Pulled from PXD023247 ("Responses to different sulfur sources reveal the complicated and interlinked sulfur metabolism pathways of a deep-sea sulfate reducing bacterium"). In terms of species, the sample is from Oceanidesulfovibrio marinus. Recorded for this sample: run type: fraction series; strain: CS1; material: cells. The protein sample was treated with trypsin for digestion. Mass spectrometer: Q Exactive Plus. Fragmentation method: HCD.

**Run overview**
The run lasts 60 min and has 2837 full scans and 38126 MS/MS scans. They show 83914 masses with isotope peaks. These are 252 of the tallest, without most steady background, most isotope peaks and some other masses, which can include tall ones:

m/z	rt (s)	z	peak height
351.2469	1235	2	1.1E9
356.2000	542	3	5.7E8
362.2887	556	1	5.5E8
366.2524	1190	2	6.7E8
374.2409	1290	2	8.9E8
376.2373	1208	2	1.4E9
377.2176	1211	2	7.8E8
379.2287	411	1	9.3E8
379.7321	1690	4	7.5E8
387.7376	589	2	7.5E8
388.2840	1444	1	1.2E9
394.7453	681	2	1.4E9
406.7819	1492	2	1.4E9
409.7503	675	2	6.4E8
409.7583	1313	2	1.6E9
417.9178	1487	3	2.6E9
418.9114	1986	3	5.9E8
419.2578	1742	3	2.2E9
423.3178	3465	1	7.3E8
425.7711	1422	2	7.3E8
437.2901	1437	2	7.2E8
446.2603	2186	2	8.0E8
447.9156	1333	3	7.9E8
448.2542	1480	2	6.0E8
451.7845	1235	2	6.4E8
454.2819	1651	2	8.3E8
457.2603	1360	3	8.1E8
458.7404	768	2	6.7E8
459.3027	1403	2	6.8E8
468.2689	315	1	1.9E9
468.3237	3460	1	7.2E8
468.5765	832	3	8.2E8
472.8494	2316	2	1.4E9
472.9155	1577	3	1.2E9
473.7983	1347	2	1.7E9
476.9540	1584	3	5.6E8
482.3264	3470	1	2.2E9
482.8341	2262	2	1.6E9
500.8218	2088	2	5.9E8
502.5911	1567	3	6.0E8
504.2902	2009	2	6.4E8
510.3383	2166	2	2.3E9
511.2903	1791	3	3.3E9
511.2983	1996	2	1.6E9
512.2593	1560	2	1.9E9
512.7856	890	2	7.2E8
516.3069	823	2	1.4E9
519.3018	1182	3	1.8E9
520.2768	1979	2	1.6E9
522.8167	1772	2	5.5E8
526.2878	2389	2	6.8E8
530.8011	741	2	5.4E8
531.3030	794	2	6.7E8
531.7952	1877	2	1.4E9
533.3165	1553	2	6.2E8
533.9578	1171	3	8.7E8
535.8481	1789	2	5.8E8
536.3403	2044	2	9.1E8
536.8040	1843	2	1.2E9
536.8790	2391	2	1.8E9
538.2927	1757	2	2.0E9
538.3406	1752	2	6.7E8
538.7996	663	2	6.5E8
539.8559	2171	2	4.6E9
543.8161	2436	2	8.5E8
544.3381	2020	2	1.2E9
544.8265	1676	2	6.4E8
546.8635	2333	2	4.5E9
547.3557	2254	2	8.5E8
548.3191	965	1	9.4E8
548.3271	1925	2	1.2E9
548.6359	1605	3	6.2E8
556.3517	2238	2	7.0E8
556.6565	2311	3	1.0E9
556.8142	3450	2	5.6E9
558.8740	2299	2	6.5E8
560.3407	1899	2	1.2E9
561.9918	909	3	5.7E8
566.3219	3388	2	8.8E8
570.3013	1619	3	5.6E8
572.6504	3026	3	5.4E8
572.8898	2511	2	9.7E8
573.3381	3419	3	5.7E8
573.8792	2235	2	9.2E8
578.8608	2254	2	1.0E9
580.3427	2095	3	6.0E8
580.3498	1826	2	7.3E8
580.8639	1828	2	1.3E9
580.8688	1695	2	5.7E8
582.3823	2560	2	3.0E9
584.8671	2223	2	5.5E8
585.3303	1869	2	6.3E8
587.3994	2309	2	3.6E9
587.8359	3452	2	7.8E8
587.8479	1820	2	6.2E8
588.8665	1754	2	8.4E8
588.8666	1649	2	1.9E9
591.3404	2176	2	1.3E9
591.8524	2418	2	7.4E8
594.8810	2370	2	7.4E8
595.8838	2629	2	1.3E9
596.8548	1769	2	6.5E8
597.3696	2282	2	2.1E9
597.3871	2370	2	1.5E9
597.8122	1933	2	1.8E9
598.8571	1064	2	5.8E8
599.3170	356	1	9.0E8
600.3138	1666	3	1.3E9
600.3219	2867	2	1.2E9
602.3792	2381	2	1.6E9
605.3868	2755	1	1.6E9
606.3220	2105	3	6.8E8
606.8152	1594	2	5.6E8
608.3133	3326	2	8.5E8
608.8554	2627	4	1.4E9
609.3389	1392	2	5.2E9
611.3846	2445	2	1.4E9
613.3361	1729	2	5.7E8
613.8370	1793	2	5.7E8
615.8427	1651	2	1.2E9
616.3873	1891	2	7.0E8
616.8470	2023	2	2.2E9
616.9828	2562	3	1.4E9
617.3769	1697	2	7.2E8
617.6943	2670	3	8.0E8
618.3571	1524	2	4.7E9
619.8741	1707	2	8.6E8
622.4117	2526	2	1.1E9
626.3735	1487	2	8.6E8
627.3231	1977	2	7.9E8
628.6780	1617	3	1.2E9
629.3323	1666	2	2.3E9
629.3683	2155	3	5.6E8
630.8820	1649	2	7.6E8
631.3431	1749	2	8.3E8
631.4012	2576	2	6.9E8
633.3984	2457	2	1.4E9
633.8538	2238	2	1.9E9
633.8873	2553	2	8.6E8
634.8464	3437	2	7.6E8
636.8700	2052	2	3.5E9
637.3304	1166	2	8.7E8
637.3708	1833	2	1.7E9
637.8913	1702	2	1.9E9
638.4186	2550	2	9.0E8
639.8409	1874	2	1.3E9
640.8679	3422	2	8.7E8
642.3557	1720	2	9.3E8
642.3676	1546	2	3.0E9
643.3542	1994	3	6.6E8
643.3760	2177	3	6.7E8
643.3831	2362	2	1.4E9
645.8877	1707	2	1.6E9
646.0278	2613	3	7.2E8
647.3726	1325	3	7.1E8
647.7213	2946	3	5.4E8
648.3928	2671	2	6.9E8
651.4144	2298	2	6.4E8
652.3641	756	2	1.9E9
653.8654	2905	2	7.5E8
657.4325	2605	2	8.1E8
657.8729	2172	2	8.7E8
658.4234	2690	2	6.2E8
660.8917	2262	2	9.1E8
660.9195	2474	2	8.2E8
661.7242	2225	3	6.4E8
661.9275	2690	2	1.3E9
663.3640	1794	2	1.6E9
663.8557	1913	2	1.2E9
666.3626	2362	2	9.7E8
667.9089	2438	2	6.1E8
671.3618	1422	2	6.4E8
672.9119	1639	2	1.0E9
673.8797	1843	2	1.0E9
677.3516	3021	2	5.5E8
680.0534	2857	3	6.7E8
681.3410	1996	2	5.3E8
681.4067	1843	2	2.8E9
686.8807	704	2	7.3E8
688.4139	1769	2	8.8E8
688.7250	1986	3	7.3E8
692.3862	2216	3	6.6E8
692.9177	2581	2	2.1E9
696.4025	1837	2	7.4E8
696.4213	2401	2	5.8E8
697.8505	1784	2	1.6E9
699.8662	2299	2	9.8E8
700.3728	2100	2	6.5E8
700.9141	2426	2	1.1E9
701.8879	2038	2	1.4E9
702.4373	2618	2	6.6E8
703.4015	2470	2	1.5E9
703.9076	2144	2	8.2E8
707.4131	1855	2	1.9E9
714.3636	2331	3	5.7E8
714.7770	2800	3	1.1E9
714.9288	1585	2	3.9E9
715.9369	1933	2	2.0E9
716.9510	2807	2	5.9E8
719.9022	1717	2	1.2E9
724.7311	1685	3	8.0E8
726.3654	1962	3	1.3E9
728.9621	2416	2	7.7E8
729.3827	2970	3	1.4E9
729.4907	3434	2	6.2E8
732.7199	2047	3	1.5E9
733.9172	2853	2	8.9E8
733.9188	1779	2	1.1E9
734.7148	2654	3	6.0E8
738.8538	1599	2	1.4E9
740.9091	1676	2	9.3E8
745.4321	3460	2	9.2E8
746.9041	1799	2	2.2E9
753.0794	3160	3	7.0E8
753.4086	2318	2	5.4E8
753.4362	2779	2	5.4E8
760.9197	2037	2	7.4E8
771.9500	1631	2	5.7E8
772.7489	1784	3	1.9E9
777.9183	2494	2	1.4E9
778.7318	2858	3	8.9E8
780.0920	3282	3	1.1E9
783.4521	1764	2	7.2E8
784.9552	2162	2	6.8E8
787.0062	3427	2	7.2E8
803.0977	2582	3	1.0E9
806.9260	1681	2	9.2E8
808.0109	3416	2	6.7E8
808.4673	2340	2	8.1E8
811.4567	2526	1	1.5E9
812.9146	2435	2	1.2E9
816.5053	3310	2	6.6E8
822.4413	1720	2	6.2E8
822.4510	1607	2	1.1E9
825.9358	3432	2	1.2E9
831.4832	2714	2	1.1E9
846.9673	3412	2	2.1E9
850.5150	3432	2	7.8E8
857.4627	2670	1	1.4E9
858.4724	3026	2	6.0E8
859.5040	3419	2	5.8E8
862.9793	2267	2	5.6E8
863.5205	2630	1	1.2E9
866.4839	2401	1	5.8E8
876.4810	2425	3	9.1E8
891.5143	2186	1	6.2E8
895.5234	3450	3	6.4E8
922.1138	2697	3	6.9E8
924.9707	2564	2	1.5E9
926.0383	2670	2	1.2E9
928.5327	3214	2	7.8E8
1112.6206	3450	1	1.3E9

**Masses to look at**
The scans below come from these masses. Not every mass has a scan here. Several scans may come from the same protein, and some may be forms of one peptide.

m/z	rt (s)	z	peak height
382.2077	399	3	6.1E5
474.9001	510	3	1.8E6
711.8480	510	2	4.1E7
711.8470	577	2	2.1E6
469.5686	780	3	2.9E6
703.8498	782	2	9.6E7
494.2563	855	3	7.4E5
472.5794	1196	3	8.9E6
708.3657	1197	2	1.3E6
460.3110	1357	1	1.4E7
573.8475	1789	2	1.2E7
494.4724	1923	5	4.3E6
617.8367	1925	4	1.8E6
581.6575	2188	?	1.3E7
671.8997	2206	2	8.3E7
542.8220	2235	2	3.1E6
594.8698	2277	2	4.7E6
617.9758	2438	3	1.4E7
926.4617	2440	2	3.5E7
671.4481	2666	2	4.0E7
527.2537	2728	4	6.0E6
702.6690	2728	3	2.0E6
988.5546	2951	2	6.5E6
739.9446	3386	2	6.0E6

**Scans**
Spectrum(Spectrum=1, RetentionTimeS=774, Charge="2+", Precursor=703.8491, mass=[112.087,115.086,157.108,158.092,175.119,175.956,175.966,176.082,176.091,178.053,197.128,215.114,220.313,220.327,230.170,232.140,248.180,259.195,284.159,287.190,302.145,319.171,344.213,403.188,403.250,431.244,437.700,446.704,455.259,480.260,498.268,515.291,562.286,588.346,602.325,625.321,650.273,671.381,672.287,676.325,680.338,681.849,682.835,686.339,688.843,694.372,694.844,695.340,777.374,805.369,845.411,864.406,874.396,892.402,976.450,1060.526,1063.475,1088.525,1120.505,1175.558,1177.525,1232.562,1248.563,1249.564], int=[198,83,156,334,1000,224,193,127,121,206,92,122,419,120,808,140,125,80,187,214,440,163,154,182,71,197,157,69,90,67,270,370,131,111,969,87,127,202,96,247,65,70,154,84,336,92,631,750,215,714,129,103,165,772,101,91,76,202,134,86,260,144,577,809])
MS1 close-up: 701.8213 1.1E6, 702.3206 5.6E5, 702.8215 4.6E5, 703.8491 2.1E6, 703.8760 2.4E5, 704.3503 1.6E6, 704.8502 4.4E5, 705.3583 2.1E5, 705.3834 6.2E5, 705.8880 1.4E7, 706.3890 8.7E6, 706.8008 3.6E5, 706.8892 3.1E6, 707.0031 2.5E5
Rank 1: [TMT6plex]-GGSMNESPVSGR
How sure: 0.99
Source protein: Dihydroorotase (pyrC, A0ABX6NHQ6)
Identified fragments: {"112.087": "Imm-R-NH3", "157.108": "y_1-H2O", "158.092": "y_1-NH3", "175.119": "y_1", "197.128": "internal PV", "215.114": "y_2-NH3", "230.170": "cleaved tag", "232.140": "y_2", "259.195": "a_1", "284.159": "internal SPV", "287.190": "b_1", "302.145": "y_3-NH3", "319.171": "y_3", "344.213": "b_2", "403.250": "a_3", "431.244": "b_3", "498.268": "y_5-NH3", "515.291": "y_5", "562.286": "b_4", "602.325": "y_6", "676.325": "b_5", "694.844": "prec-H2O²⁺", "695.340": "prec-NH3²⁺", "777.374": "a_6", "805.369": "b_6", "845.411": "y_8", "864.406": "a_7", "874.396": "b_7-H2O", "892.402": "b_7", "976.450": "y_9", "1060.526": "a_9", "1063.475": "y_10", "1088.525": "b_9", "1120.505": "y_11", "1175.558": "b_10", "1232.562": "b_11"}

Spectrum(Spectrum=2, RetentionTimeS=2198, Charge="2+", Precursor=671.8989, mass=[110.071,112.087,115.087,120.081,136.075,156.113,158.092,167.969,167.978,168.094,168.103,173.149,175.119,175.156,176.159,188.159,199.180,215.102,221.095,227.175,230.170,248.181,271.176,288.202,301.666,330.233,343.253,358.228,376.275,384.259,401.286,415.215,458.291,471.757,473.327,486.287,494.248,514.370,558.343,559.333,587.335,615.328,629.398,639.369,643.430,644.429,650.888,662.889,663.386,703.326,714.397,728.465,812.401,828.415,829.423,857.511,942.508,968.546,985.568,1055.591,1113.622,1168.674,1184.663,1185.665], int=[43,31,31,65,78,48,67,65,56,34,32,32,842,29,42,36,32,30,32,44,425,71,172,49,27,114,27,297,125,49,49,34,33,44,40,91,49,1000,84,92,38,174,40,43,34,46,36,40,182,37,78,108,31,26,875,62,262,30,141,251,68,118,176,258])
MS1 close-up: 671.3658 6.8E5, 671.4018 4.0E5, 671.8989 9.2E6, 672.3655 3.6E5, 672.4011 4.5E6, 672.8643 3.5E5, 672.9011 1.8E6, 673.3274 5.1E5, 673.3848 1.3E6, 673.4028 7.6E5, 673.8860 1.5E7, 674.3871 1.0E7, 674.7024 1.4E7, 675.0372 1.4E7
Rank 1: [TMT6plex]-QQEVDLLIR
How sure: 0.99
Source protein: Dihydroorotase (pyrC, A0ABX6NHQ6)
Identified fragments: {"112.087": "Imm-R-NH3", "158.092": "y_1-NH3", "175.119": "y_1", "199.180": "internal LL-CO", "215.102": "internal VD", "227.175": "internal LL", "230.170": "cleaved tag", "271.176": "y_2-NH3", "288.202": "y_2", "330.233": "a_1", "358.228": "b_1", "384.259": "y_3-NH3", "401.286": "y_3", "458.291": "a_2", "486.287": "b_2", "514.370": "y_4", "587.335": "a_3", "615.328": "b_3", "629.398": "y_5", "662.889": "prec-H2O²⁺", "663.386": "prec-NH3²⁺", "714.397": "b_4", "728.465": "y_6", "812.401": "b_5-NH3", "829.423": "b_5", "857.511": "y_7", "942.508": "b_6", "968.546": "y_8-NH3", "985.568": "y_8", "1055.591": "b_7", "1168.674": "b_8"}

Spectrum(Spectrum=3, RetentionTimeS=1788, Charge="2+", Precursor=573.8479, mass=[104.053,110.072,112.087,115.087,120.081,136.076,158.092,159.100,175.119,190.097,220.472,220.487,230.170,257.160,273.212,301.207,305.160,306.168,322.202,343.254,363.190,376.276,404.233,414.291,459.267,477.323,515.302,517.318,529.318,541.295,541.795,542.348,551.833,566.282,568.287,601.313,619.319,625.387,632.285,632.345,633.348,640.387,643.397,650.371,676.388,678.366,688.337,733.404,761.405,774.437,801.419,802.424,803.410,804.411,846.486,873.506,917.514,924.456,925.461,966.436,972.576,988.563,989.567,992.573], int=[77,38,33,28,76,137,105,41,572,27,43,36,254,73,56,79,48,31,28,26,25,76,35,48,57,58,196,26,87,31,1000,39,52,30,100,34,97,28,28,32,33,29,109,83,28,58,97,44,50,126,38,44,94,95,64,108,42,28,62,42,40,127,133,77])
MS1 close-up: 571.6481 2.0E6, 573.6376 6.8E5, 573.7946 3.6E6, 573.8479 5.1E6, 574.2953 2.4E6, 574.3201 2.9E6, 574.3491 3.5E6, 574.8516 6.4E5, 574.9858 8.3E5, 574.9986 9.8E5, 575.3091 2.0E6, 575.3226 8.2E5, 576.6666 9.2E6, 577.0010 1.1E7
Rank 1: [TMT6plex]-ALQTMVVR
How sure: 0.99
Source protein: Methylthioribose-1-phosphate isomerase (mtnA, A0A6P1ZH20)
Identified fragments: {"104.053": "Imm-M", "112.087": "Imm-R-NH3", "158.092": "y_1-NH3", "175.119": "y_1", "230.170": "cleaved tag", "257.160": "y_2-NH3", "273.212": "a_1", "301.207": "b_1", "414.291": "b_2", "542.348": "b_3", "625.387": "b_4-H2O", "643.397": "b_4", "733.404": "y_6", "774.437": "b_5", "846.486": "y_7", "873.506": "b_6", "972.576": "b_7"}

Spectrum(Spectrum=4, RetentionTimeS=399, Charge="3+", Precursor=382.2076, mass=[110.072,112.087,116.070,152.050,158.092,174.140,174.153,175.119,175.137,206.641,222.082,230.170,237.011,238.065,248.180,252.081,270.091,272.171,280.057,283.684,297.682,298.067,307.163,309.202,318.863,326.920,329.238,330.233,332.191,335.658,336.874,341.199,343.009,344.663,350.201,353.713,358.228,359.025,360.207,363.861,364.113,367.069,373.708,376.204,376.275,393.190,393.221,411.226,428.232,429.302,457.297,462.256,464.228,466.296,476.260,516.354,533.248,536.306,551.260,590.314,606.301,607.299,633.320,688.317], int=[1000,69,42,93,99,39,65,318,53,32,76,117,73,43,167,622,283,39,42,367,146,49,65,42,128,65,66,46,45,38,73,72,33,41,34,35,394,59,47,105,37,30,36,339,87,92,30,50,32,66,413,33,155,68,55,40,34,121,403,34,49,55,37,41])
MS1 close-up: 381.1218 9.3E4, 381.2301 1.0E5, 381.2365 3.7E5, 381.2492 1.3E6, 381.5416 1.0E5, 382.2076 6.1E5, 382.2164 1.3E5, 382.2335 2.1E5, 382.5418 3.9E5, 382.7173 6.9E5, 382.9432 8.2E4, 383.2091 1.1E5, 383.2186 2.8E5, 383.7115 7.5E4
Rank 1: [TMT6plex]-QVHSASMR
How sure: 0.99
Source protein: histidine kinase (DQK91_00690, A0A6P1ZL03)
Identified fragments: {"110.072": "Imm-H", "112.087": "Imm-R-NH3", "158.092": "y_1-NH3", "175.119": "y_1", "230.170": "cleaved tag", "297.682": "b_3²⁺", "330.233": "a_1", "332.191": "b_4-H2O²⁺", "335.658": "y_6-H2O²⁺", "341.199": "b_4²⁺", "344.663": "y_6²⁺", "358.228": "b_1", "376.204": "prec-H2O³⁺", "393.190": "y_3", "411.226": "b_6-H2O²⁺", "429.302": "a_2", "457.297": "b_2", "464.228": "y_4", "533.248": "y_5-H2O", "551.260": "y_5", "688.317": "y_6"}

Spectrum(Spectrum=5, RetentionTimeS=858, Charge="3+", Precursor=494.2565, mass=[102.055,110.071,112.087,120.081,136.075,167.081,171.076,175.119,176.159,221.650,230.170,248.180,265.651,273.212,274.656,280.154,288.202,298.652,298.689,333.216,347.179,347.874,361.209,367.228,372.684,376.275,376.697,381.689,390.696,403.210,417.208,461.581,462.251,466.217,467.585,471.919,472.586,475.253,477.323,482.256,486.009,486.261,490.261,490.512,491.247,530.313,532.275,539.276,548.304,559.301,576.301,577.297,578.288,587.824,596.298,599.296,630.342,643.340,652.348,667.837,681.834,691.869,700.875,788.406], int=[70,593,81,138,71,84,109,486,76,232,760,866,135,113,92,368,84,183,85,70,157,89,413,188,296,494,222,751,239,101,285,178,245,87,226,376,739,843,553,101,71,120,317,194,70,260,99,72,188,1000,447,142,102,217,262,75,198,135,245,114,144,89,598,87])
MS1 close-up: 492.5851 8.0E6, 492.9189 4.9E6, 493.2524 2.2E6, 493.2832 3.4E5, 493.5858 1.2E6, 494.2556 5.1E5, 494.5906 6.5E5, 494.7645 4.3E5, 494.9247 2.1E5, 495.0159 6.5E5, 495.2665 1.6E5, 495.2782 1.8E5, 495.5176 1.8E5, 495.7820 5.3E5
Rank 1: [TMT6plex]-HN[Deamidated]GGPSAAPGMVR
How sure: 0.99
Source protein: Anti-sigma factor antagonist (DQK91_01425, A0A6P1ZM65)
Identified fragments: {"110.071": "Imm-H", "112.087": "Imm-R-NH3", "175.119": "y_1", "230.170": "cleaved tag", "280.154": "y_5²⁺", "298.652": "b_4²⁺", "347.179": "b_5²⁺", "367.228": "b_1", "381.689": "b_6-H2O²⁺", "390.696": "b_6²⁺", "417.208": "b_7-H2O²⁺", "462.251": "y_4", "482.256": "b_2", "491.247": "y_11-H2O²⁺", "539.276": "b_3", "559.301": "y_5", "578.288": "b_4-H2O", "596.298": "b_4", "630.342": "y_6", "788.406": "y_8"}

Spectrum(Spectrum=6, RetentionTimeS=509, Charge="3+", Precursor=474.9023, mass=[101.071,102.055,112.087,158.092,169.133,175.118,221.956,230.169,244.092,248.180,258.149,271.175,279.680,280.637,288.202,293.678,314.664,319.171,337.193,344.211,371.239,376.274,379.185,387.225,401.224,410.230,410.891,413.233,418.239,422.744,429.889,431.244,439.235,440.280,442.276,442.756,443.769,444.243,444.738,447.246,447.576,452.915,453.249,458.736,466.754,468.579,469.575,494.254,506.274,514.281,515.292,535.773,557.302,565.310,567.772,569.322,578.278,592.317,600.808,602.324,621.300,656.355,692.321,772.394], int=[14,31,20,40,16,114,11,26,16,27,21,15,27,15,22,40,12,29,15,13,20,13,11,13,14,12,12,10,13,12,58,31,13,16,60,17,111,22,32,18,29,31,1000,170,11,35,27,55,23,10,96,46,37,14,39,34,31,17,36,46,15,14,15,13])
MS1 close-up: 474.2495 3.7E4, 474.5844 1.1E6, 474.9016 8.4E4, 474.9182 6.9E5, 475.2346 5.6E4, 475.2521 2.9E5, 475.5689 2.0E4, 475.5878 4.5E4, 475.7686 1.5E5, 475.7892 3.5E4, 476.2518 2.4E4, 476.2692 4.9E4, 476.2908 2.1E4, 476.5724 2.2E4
Relative to scan 1, the neutral mass is about 16.00 Da heavier. Shared peaks include that scan's b_2, b_3, y_1, y_3, y_5 and y_6. Shifted by that mass: that scan's b_4 to 578.278, b_5 to 692.321.
Rank 1: [TMT6plex]-GGSM[Oxidation]NESPVSGR
How sure: 0.99
Source protein: Dihydroorotase (pyrC, A0ABX6NHQ6)
Identified fragments: {"102.055": "Imm-E", "112.087": "Imm-R-NH3", "158.092": "y_1-NH3", "175.118": "y_1", "230.169": "cleaved tag", "258.149": "y_5²⁺", "319.171": "y_3", "344.211": "b_2", "413.233": "b_3-H2O", "418.239": "y_4", "431.244": "b_3", "514.281": "b_4-CH4SO", "515.292": "y_5", "578.278": "b_4", "602.324": "y_6", "692.321": "b_5"}

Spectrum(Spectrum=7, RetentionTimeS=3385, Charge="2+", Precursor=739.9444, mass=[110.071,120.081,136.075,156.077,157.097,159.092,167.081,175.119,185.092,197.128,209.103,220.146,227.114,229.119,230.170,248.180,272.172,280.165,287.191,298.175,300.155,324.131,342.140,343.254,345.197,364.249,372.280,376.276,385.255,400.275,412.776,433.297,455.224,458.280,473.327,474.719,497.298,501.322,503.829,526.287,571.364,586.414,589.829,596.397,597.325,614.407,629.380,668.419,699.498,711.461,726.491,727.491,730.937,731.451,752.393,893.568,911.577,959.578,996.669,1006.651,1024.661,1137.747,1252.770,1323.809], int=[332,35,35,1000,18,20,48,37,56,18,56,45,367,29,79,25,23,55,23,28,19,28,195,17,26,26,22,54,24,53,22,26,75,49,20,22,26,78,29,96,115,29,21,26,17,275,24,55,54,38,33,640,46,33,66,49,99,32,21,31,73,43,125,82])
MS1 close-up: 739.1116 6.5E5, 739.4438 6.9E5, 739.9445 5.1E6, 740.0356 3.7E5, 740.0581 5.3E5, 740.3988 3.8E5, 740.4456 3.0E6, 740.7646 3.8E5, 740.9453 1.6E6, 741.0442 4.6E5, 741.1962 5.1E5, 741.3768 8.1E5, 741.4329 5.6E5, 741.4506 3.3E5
Rank 1: [TMT6plex]-GLTLLPSLIDAH
How sure: 0.99
Source protein: Dihydroorotase (pyrC, A0ABX6NHQ6)
Identified fragments: {"110.071": "Imm-H", "156.077": "y_1", "157.097": "internal PS-CO", "167.081": "internal PS-H2O", "185.092": "internal PS", "209.103": "y_2-H2O", "227.114": "y_2", "229.119": "internal ID", "230.170": "cleaved tag", "280.165": "internal LPS-H2O", "287.191": "b_1", "298.175": "internal LPS", "300.155": "internal IDA", "324.131": "y_3-H2O", "342.140": "y_3", "372.280": "a_2", "400.275": "b_2", "455.224": "y_4", "473.327": "a_3", "501.322": "b_3", "526.287": "internal PSLID", "586.414": "a_4", "596.397": "b_4-H2O", "597.325": "internal PSLIDA", "614.407": "b_4", "699.498": "a_5", "727.491": "b_5", "730.937": "prec-H2O²⁺", "752.393": "y_7", "893.568": "b_7-H2O", "911.577": "b_7", "996.669": "a_8", "1006.651": "b_8-H2O", "1024.661": "b_8", "1137.747": "b_9", "1252.770": "b_10", "1323.809": "b_11"}

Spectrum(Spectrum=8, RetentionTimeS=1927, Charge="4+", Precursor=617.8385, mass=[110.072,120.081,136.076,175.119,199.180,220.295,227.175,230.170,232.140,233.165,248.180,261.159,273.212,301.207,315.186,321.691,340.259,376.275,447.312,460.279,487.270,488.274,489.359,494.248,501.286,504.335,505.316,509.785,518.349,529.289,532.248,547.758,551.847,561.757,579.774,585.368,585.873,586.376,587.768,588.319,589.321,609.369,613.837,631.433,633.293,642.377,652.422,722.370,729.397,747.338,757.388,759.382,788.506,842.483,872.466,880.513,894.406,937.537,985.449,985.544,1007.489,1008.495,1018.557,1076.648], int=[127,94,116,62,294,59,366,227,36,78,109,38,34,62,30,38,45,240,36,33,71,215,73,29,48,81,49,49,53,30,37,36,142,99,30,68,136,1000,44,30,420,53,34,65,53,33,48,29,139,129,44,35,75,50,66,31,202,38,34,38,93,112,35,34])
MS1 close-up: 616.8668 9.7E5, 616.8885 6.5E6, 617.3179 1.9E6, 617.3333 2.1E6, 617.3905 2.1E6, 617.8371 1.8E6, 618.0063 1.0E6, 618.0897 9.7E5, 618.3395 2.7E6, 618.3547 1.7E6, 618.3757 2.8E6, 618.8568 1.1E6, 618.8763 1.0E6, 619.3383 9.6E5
Rank 1: [TMT6plex]-DGVIDILATDHAPHAAHEK[TMT6plex]
How sure: 0.90
Source protein: Dihydroorotase (pyrC, A0ABX6NHQ6)
Identified fragments: {"110.072": "Imm-H", "230.170": "cleaved tag", "321.691": "y_3²⁺", "376.275": "y_1", "501.286": "b_3", "505.316": "y_2", "509.785": "y_7²⁺", "613.837": "y_9²⁺", "642.377": "y_3", "729.397": "b_5", "757.388": "y_12²⁺", "842.483": "b_6", "1018.557": "y_7"}

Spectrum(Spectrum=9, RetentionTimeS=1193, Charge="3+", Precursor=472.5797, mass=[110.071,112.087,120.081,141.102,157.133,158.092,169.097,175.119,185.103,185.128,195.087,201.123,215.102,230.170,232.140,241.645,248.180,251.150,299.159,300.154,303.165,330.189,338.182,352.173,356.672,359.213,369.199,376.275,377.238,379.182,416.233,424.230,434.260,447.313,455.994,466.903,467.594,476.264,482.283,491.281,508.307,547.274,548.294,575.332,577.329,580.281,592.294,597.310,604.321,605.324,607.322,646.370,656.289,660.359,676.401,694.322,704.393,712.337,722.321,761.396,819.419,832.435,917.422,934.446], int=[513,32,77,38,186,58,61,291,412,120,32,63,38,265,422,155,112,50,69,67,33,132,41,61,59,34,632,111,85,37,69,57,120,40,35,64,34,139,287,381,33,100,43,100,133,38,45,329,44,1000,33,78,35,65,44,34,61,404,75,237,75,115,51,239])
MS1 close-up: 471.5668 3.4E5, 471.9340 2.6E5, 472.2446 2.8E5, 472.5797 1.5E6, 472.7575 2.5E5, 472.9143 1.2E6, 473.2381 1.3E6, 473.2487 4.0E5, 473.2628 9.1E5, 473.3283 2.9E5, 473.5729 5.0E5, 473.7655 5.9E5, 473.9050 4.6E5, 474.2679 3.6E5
Rank 1: [TMT6plex]-FGGNVDDIHGR
How sure: 0.99
Source protein: histidine kinase (DQK91_00690, A0A6P1ZL03)
Identified fragments: {"110.071": "Imm-H", "112.087": "Imm-R-NH3", "120.081": "Imm-F", "158.092": "y_1-NH3", "175.119": "y_1", "185.103": "y_3²⁺", "195.087": "internal HG", "215.102": "internal VD", "230.170": "cleaved tag", "232.140": "y_2", "241.645": "y_4²⁺", "251.150": "internal IH", "299.159": "y_5²⁺", "352.173": "y_3-NH3", "356.672": "y_6²⁺", "369.199": "y_3", "377.238": "b_1", "434.260": "b_2", "466.903": "prec-NH3³⁺", "482.283": "y_4", "491.281": "b_3", "577.329": "a_4", "580.281": "y_5-NH3", "597.310": "y_5", "605.324": "b_4", "676.401": "a_5", "694.322": "y_6-H2O", "704.393": "b_5", "712.337": "y_6", "819.419": "b_6", "917.422": "b_7-NH3", "934.446": "b_7"}

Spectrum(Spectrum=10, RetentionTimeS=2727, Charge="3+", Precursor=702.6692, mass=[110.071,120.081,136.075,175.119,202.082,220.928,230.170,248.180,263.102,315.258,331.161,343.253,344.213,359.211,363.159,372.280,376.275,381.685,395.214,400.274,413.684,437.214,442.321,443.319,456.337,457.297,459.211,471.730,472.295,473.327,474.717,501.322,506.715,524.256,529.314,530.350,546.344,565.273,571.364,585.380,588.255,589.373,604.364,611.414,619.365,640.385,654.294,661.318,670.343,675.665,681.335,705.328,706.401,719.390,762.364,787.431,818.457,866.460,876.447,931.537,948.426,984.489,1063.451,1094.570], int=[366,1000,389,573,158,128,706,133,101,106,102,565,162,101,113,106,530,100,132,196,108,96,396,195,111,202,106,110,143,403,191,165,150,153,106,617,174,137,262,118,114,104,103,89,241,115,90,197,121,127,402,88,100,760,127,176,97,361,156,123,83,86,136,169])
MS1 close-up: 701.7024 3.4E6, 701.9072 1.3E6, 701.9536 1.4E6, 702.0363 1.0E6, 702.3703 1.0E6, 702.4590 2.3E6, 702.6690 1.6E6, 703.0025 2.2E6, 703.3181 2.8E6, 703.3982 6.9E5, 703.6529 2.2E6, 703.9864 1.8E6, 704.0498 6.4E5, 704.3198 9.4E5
Rank 1: [TMT6plex]-NIFDFLDGETHEHM[Oxidation]R
How sure: 0.99
Source protein: histidine kinase (DQK91_00690, A0A6P1ZL03)
Identified fragments: {"110.071": "Imm-H", "120.081": "Imm-F", "175.119": "y_1", "230.170": "cleaved tag", "331.161": "y_5-CH4SO²⁺", "344.213": "b_1", "363.159": "y_5²⁺", "381.685": "y_6-CH4SO²⁺", "395.214": "y_3-CH4SO", "413.684": "y_6²⁺", "457.297": "b_2", "459.211": "y_3", "474.717": "y_8-CH4SO²⁺", "506.715": "y_8²⁺", "524.256": "y_4-CH4SO", "588.255": "y_4", "604.364": "b_3", "661.318": "y_5-CH4SO", "681.335": "prec-CH4SO³⁺", "719.390": "b_4", "762.364": "y_6-CH4SO", "866.460": "b_5", "948.426": "y_8-CH4SO", "1063.451": "y_9-CH4SO", "1094.570": "b_7"}

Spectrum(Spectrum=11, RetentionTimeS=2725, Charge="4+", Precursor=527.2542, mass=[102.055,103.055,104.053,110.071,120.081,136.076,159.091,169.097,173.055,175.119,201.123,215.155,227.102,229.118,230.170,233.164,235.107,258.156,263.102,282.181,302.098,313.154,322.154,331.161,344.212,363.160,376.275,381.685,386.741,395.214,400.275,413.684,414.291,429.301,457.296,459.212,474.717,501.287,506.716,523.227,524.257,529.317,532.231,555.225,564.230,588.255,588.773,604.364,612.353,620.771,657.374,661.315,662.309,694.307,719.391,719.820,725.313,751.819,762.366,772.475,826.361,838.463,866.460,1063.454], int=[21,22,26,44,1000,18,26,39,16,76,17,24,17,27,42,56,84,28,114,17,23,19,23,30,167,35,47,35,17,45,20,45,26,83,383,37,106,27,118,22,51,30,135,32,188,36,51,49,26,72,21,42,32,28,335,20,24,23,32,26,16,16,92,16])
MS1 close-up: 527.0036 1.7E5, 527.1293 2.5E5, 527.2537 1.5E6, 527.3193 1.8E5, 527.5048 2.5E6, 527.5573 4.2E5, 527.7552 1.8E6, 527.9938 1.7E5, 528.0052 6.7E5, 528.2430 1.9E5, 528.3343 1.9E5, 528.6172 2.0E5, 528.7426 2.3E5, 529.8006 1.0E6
The same neutral mass as scan 10, at another charge and at about the same time. The peaks in common include scan 10's b_4, b_5, y_1, y_3, y_4, y_5²⁺, y_6²⁺ and y_8²⁺.
Rank 1: [TMT6plex]-NIFDFLDGETHEHM[Oxidation]R
How sure: 0.99
Source protein: histidine kinase (DQK91_00690, A0A6P1ZL03)
Identified fragments: {"102.055": "Imm-E", "104.053": "Imm-M", "110.071": "Imm-H", "120.081": "Imm-F", "173.055": "internal DG", "175.119": "y_1", "201.123": "internal LD-CO", "229.118": "internal LD", "230.170": "cleaved tag", "235.107": "internal FD-CO", "258.156": "y_2-CH4SO", "263.102": "internal FD", "302.098": "internal DGE", "322.154": "y_2", "331.161": "y_5-CH4SO²⁺", "344.212": "b_1", "363.160": "y_5²⁺", "381.685": "y_6-CH4SO²⁺", "395.214": "y_3-CH4SO", "413.684": "y_6²⁺", "429.301": "a_2", "457.296": "b_2", "459.212": "y_3", "474.717": "y_8-CH4SO²⁺", "506.716": "y_8²⁺", "524.257": "y_4-CH4SO", "532.231": "y_9-CH4SO²⁺", "555.225": "y_9-H2O²⁺", "564.230": "y_9²⁺", "588.255": "y_4", "588.773": "y_10-CH4SO²⁺", "604.364": "b_3", "620.771": "y_10²⁺", "661.315": "y_5-CH4SO", "662.309": "y_11-CH4SO²⁺", "694.307": "y_11²⁺", "719.391": "b_4", "719.820": "y_12-CH4SO²⁺", "725.313": "y_5", "751.819": "y_12²⁺", "762.366": "y_6-CH4SO", "826.361": "y_6", "838.463": "a_5", "866.460": "b_5", "1063.454": "y_9-CH4SO"}

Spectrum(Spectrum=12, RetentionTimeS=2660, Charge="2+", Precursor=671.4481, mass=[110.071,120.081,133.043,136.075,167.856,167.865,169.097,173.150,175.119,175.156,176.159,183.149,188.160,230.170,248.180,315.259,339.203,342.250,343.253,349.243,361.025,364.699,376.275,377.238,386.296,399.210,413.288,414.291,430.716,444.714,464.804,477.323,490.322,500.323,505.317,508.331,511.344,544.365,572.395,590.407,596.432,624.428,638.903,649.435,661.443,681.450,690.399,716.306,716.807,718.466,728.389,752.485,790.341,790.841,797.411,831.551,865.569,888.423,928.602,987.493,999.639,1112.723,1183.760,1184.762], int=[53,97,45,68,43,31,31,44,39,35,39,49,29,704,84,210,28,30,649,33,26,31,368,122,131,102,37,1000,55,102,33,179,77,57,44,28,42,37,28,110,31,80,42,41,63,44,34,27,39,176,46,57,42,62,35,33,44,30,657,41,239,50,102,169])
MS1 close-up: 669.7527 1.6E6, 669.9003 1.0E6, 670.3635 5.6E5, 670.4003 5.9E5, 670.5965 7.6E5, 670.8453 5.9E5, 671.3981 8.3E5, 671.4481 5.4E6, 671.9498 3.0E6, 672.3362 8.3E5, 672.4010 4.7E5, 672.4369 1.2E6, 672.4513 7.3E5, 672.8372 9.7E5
Rank 1: [TMT6plex]-LAPIGALTK[TMT6plex]
How sure: 0.99
Source protein: Dihydroorotase (pyrC, A0ABX6NHQ6)
Identified fragments: {"169.097": "internal AP", "230.170": "cleaved tag", "315.259": "a_1", "339.203": "internal APIG", "343.253": "b_1", "376.275": "y_1", "386.296": "a_2", "414.291": "b_2", "464.804": "y_7²⁺", "477.323": "y_2", "500.323": "y_8²⁺", "511.344": "b_3", "572.395": "y_3-H2O", "590.407": "y_3", "596.432": "a_4", "624.428": "b_4", "661.443": "y_4", "681.450": "b_5", "718.466": "y_5", "752.485": "b_6", "831.551": "y_6", "865.569": "b_7", "928.602": "y_7", "999.639": "y_8"}

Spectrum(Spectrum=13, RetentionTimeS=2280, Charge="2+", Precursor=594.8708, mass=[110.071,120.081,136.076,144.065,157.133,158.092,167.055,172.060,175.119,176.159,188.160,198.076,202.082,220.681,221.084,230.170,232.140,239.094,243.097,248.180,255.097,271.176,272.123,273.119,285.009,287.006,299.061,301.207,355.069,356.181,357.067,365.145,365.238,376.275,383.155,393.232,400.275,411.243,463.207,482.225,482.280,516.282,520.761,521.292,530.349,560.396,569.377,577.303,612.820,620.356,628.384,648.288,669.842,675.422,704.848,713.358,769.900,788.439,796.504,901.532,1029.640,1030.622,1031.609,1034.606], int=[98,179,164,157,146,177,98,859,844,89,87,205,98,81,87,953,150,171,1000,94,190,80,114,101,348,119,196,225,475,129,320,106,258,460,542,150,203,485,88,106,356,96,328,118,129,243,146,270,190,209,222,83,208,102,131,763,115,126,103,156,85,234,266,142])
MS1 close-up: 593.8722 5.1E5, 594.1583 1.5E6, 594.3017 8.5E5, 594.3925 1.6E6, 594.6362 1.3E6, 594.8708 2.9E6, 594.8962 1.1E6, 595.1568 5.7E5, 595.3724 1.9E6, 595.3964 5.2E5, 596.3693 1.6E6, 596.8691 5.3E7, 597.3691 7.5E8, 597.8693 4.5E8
Rank 1: [TMT6plex]-YQVPALIR
How sure: 0.99
Source protein: IclR family transcriptional regulator (E8L03_00910, A0ABX6NAF1)
Identified fragments: {"136.076": "Imm-Y", "158.092": "y_1-NH3", "175.119": "y_1", "230.170": "cleaved tag", "271.176": "y_2-NH3", "365.238": "a_1", "393.232": "b_1", "521.292": "b_2", "569.377": "y_5", "620.356": "b_3", "796.504": "y_7", "901.532": "b_6"}

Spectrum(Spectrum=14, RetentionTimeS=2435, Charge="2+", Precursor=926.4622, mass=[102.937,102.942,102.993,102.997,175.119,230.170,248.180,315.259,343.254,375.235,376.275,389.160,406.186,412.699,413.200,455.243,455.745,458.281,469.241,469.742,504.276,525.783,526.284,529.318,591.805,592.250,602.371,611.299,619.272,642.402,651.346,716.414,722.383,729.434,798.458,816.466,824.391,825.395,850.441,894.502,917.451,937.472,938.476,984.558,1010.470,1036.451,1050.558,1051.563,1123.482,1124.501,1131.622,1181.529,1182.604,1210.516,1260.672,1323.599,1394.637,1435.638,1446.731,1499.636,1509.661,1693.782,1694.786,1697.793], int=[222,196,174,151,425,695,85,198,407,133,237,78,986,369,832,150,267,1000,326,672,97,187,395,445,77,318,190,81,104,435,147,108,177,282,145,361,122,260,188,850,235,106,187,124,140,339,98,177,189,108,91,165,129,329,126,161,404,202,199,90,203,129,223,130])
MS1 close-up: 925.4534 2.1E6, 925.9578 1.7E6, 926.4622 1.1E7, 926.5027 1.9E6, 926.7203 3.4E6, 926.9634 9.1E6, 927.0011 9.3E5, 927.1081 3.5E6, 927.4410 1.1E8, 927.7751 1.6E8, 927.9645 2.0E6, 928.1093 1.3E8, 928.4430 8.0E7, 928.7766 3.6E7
Rank 1: [TMT6plex]-LDALSSPAFEADC[Carbamidomethyl]AR
How sure: 0.99
Source protein: Anti-sigma factor antagonist (DQK91_01425, A0A6P1ZM65)
Identified fragments: {"175.119": "y_1", "230.170": "cleaved tag", "315.259": "a_1", "343.254": "b_1", "389.160": "y_3-NH3", "406.186": "y_3", "458.281": "b_2", "529.318": "b_3", "592.250": "y_5", "642.402": "b_4", "729.434": "b_5", "798.458": "b_6-H2O", "816.466": "b_6", "917.451": "prec-H2O²⁺", "984.558": "b_8", "1036.451": "y_9", "1123.482": "y_10", "1131.622": "b_9", "1210.516": "y_11", "1260.672": "b_10", "1323.599": "y_12", "1394.637": "y_13", "1446.731": "b_12", "1509.661": "y_14"}
Likely co-fragmented peptide: [TMT6plex]-EHDVDILMVGGGM[Oxidation]GNC[Carbamidomethyl]GAAFETVR [z=3] - y_3 375.235, y_4 504.276, b_3 611.299, y_5 651.346, y_6 722.383, b_5 825.395, y_8 850.441, b_6 938.476, y_9 1010.470, b_7 1051.563, y_11 1181.529, b_8 1182.604, y_15 1499.636

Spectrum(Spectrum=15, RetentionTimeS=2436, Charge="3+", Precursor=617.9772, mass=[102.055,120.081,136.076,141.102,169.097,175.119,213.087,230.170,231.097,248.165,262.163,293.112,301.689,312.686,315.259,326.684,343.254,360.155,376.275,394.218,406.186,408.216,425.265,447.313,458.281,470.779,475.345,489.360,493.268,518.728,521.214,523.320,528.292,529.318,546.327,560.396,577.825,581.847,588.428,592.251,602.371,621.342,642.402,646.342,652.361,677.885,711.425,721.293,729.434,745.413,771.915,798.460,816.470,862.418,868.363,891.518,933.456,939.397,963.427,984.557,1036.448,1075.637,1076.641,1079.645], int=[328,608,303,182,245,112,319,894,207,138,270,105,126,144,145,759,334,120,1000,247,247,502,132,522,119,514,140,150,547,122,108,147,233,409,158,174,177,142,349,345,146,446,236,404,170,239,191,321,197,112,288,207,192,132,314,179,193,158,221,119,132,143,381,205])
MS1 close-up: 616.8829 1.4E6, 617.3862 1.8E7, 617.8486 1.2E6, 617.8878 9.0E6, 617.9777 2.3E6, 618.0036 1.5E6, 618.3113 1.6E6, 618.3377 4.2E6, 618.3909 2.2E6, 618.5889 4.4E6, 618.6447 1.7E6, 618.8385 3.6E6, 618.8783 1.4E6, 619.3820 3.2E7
The same neutral mass as scan 14, in a different charge state and at about the same time. The peaks in common include that scan's b_4, b_5, b_6, b_8, y_1, y_3, y_5 and y_9.
Rank 1: [TMT6plex]-LDALSSPAFEADC[Carbamidomethyl]AR
How sure: 0.99
Source protein: Anti-sigma factor antagonist (DQK91_01425, A0A6P1ZM65)
Identified fragments: {"102.055": "Imm-E", "120.081": "Imm-F", "175.119": "y_1", "230.170": "cleaved tag", "315.259": "a_1", "343.254": "b_1", "406.186": "y_3", "458.281": "b_2", "518.728": "y_9²⁺", "521.214": "y_4", "529.318": "b_3", "592.251": "y_5", "642.402": "b_4", "711.425": "b_5-H2O", "721.293": "y_6", "729.434": "b_5", "798.460": "b_6-H2O", "816.470": "b_6", "868.363": "y_7", "939.397": "y_8", "984.557": "b_8", "1036.448": "y_9"}
Likely co-fragmented peptide: [TMT6plex]-LGMDVIK[TMT6plex] [z=2] - y_1 376.275, y_2 489.360, y_3 588.428, b_4 646.342, b_5 745.413, y_6 891.518

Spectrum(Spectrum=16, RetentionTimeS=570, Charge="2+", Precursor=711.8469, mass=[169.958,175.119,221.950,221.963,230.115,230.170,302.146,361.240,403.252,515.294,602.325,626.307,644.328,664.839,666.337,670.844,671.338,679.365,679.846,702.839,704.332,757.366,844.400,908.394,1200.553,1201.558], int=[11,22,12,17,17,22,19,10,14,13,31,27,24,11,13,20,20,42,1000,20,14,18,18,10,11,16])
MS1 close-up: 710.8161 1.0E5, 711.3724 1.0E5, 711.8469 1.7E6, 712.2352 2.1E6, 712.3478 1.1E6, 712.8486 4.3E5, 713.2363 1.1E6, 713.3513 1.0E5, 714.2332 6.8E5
Same neutral mass as scan 6, in a different charge state. Recurring here: scan 6's y_1, y_5 and y_6.
Rank 1: [TMT6plex]-GGSM[Oxidation]NESPVSGR
How sure: 0.90
Source protein: Dihydroorotase (pyrC, A0ABX6NHQ6)
Identified fragments: {"175.119": "y_1", "230.170": "cleaved tag", "302.146": "y_3-NH3", "403.252": "a_3", "515.294": "y_5", "602.325": "y_6", "679.846": "prec-CH4SO²⁺", "702.839": "prec-H2O²⁺", "757.366": "b_6-CH4SO", "844.400": "b_7-CH4SO", "908.394": "b_7"}

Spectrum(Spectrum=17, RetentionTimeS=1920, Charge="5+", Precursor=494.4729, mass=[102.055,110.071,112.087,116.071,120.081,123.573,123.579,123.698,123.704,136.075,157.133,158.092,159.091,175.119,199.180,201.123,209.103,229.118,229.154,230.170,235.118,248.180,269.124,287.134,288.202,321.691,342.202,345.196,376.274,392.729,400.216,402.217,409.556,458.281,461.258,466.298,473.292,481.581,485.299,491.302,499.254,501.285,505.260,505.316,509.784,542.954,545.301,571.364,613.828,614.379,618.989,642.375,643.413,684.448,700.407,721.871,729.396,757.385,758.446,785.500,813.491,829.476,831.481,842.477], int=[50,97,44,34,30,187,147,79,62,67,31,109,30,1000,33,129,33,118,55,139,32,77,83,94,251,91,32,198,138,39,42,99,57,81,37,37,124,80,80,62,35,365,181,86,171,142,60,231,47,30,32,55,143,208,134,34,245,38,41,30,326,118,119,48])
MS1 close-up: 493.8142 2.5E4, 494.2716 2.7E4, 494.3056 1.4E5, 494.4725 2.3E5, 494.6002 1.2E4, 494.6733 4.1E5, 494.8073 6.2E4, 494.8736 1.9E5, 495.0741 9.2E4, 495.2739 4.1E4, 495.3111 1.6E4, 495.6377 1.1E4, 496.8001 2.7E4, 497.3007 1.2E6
The same neutral mass as scan 8, at another charge and at about the same time. Recurring here: scan 8's b_6, y_1, y_2, y_3, y_3²⁺, y_7²⁺, y_9²⁺ and y_12²⁺.
Rank 1: [TMT6plex]-DGVIDILATDHAPHAAHEK[TMT6plex]
How sure: 0.99
Source protein: Dihydroorotase (pyrC, A0ABX6NHQ6)
Identified fragments: {"102.055": "Imm-E", "110.071": "Imm-H", "230.170": "cleaved tag", "321.691": "y_3²⁺", "342.202": "internal IDI", "345.196": "b_1", "376.274": "y_1", "392.729": "y_5²⁺", "402.217": "b_2", "409.556": "y_9³⁺", "461.258": "y_6²⁺", "473.292": "a_3", "481.581": "y_11³⁺", "501.285": "b_3", "505.260": "y_12³⁺", "505.316": "y_2", "509.784": "y_7²⁺", "542.954": "y_13³⁺", "545.301": "y_8²⁺", "613.828": "y_9²⁺", "618.989": "y_15³⁺", "642.375": "y_3", "721.871": "y_11²⁺", "729.396": "b_5", "757.385": "y_12²⁺", "842.477": "b_6"}

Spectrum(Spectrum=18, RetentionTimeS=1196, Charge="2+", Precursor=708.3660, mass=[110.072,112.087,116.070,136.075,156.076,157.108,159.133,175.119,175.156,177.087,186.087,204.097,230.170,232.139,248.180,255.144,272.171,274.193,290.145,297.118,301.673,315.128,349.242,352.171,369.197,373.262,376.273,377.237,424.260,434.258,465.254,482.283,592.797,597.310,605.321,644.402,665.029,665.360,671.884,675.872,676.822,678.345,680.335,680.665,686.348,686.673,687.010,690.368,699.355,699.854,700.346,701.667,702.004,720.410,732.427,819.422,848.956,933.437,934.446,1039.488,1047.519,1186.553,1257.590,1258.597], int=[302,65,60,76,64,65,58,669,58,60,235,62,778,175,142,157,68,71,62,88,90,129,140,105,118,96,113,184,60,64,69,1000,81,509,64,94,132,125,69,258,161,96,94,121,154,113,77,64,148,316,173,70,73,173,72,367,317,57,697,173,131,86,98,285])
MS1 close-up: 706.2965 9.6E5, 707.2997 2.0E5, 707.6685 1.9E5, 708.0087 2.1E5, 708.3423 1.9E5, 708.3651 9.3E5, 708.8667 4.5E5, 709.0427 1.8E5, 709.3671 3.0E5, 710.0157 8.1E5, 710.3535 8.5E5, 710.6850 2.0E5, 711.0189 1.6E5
Same neutral mass as scan 9, at another charge and at about the same time. The peaks in common include scan 9's b_4, b_6, b_7, y_1, y_2, y_3, y_4 and y_5.
Rank 1: [TMT6plex]-FGGNVDDIHGR
How sure: 0.99
Source protein: histidine kinase (DQK91_00690, A0A6P1ZL03)
Identified fragments: {"110.072": "Imm-H", "112.087": "Imm-R-NH3", "157.108": "y_1-H2O", "175.119": "y_1", "230.170": "cleaved tag", "232.139": "y_2", "349.242": "a_1", "352.171": "y_3-NH3", "369.197": "y_3", "377.237": "b_1", "434.258": "b_2", "465.254": "y_4-NH3", "482.283": "y_4", "592.797": "b_9²⁺", "597.310": "y_5", "605.321": "b_4", "699.355": "prec-H2O²⁺", "699.854": "prec-NH3²⁺", "819.422": "b_6", "934.446": "b_7", "1039.488": "y_10", "1047.519": "b_8"}

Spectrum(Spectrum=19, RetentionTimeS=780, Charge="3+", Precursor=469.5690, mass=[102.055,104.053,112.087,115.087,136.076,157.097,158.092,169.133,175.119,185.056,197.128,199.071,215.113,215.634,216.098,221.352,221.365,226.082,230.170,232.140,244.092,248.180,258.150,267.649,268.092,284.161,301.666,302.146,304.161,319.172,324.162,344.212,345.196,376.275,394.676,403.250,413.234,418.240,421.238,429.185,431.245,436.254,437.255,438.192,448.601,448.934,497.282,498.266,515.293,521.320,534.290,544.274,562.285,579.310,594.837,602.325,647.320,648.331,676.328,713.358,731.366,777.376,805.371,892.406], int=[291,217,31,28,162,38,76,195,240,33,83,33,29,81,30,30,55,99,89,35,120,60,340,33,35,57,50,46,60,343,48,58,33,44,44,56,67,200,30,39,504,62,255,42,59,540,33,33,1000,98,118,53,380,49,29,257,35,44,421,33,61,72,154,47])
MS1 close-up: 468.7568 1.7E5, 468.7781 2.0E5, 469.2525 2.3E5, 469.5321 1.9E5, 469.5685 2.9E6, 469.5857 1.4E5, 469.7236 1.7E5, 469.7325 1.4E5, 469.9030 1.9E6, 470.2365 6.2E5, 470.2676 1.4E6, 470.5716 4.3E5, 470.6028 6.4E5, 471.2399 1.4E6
Same neutral mass as scan 1, in a different charge state and at about the same time. Recurring here: that scan's b_5, b_6, b_7, y_1, y_2, y_3, y_5 and y_6.
Rank 1: [TMT6plex]-GGSMNESPVSGR
How sure: 0.99
Source protein: Dihydroorotase (pyrC, A0ABX6NHQ6)
Identified fragments: {"102.055": "Imm-E", "104.053": "Imm-M", "112.087": "Imm-R-NH3", "158.092": "y_1-NH3", "169.133": "internal PV-CO", "175.119": "y_1", "197.128": "internal PV", "215.113": "y_2-NH3", "216.098": "internal NE-CO", "226.082": "internal NE-H2O", "230.170": "cleaved tag", "232.140": "y_2", "244.092": "internal NE", "258.150": "y_5²⁺", "284.161": "internal SPV", "301.666": "y_6²⁺", "302.146": "y_3-NH3", "319.172": "y_3", "344.212": "b_2", "403.250": "a_3", "413.234": "b_3-H2O", "418.240": "y_4", "431.245": "b_3", "497.282": "y_5-H2O", "498.266": "y_5-NH3", "515.293": "y_5", "534.290": "a_4", "544.274": "b_4-H2O", "562.285": "b_4", "602.325": "y_6", "648.331": "a_5", "676.328": "b_5", "713.358": "y_7-H2O", "731.366": "y_7", "777.376": "a_6", "805.371": "b_6", "892.406": "b_7"}

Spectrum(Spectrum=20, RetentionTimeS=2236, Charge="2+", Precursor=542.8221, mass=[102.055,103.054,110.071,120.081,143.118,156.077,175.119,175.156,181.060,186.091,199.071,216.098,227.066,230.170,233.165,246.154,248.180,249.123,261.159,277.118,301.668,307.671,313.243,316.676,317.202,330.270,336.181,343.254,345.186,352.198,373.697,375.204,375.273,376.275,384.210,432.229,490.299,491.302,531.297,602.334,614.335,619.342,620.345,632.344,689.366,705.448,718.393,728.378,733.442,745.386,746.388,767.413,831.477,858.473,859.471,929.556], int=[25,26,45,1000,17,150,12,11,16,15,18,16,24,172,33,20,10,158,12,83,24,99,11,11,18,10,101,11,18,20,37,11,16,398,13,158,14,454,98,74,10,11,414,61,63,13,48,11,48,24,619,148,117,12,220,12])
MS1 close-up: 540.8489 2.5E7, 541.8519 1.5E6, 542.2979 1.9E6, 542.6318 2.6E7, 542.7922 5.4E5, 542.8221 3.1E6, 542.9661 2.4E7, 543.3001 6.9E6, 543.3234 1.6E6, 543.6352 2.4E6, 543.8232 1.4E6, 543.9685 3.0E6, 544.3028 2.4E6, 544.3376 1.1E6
Rank 1: unidentified

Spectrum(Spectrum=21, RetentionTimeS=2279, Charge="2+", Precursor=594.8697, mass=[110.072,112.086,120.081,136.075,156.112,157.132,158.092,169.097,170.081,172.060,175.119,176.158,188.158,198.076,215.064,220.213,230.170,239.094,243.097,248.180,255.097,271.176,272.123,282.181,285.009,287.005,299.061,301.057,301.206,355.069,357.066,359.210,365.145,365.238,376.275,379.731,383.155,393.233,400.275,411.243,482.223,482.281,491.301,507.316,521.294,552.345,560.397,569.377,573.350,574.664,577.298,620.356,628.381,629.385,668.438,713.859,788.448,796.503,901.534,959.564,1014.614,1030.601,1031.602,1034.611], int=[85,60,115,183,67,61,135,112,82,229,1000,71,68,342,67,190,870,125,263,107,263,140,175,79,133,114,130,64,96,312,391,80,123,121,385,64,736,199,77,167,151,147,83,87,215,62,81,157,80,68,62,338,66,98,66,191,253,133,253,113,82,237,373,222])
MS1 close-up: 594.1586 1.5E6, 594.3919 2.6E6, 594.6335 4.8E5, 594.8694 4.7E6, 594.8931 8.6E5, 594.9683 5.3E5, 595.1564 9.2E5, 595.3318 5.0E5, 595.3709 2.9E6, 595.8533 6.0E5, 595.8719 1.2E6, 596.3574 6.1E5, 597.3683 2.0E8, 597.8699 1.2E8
Same precursor as scan 13 and at about the same time. Shared peaks include that scan's b_1, b_2, b_3, b_6, y_1, y_5 and y_7.
Rank 1: [TMT6plex]-YQVPALIR
How sure: 0.99
Source protein: IclR family transcriptional regulator (E8L03_00910, A0ABX6NAF1)
Identified fragments: {"112.086": "Imm-R-NH3", "136.075": "Imm-Y", "158.092": "y_1-NH3", "175.119": "y_1", "230.170": "cleaved tag", "271.176": "y_2-NH3", "282.181": "internal PAL", "365.238": "a_1", "393.233": "b_1", "521.294": "b_2", "552.345": "y_5-NH3", "569.377": "y_5", "620.356": "b_3", "668.438": "y_6", "788.448": "b_5", "796.503": "y_7", "901.534": "b_6", "1014.614": "b_7"}

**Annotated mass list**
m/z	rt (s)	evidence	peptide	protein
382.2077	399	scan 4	[TMT6plex]-QVHSASMR	histidine kinase (A0A6P1ZL03)
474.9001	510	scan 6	[TMT6plex]-GGSM[Oxidation]NESPVSGR	pyrC
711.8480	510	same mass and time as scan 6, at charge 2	[TMT6plex]-GGSM[Oxidation]NESPVSGR	pyrC
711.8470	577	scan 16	[TMT6plex]-GGSM[Oxidation]NESPVSGR	pyrC
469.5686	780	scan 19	[TMT6plex]-GGSMNESPVSGR	pyrC
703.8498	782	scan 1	[TMT6plex]-GGSMNESPVSGR	pyrC
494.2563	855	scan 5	[TMT6plex]-HN[Deamidated]GGPSAAPGMVR	Anti-sigma factor antagonist (A0A6P1ZM65)
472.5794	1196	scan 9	[TMT6plex]-FGGNVDDIHGR	histidine kinase (A0A6P1ZL03)
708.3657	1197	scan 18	[TMT6plex]-FGGNVDDIHGR	histidine kinase (A0A6P1ZL03)
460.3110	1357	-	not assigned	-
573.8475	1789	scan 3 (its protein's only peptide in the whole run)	[TMT6plex]-ALQTMVVR	mtnA (rests on one peptide)
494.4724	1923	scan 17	[TMT6plex]-DGVIDILATDHAPHAAHEK[TMT6plex]	pyrC
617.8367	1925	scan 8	[TMT6plex]-DGVIDILATDHAPHAAHEK[TMT6plex]	pyrC
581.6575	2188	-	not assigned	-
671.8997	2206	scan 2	[TMT6plex]-QQEVDLLIR	pyrC
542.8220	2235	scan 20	not assigned	-
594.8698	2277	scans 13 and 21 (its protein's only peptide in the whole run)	[TMT6plex]-YQVPALIR	IclR family transcriptional regulator (A0ABX6NAF1) (rests on one peptide)
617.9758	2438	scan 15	[TMT6plex]-LDALSSPAFEADC[Carbamidomethyl]AR	Anti-sigma factor antagonist (A0A6P1ZM65)
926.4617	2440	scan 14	[TMT6plex]-LDALSSPAFEADC[Carbamidomethyl]AR	Anti-sigma factor antagonist (A0A6P1ZM65)
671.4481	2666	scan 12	[TMT6plex]-LAPIGALTK[TMT6plex]	pyrC
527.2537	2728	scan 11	[TMT6plex]-NIFDFLDGETHEHM[Oxidation]R	histidine kinase (A0A6P1ZL03)
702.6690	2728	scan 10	[TMT6plex]-NIFDFLDGETHEHM[Oxidation]R	histidine kinase (A0A6P1ZL03)
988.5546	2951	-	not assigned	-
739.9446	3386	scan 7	[TMT6plex]-GLTLLPSLIDAH	pyrC

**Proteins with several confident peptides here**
- Scans 1, 2, 6, 7, 8, 12, 16, 17 and 19: 5 peptides of Dihydroorotase (pyrC, A0ABX6NHQ6). These scans cover residues 13-21, 48-59, 121-129, 189-200 and 297-315 of its 422 residues.
- Scans 4, 9, 10, 11 and 18: 3 peptides of histidine kinase (DQK91_00690, A0A6P1ZL03). These scans cover residues 87-112 and 637-644 of its 970 residues.
- Scans 5, 14 and 15: 2 peptides of Anti-sigma factor antagonist (DQK91_01425, A0A6P1ZM65). These scans cover residues 12-24 and 64-78 of its 157 residues.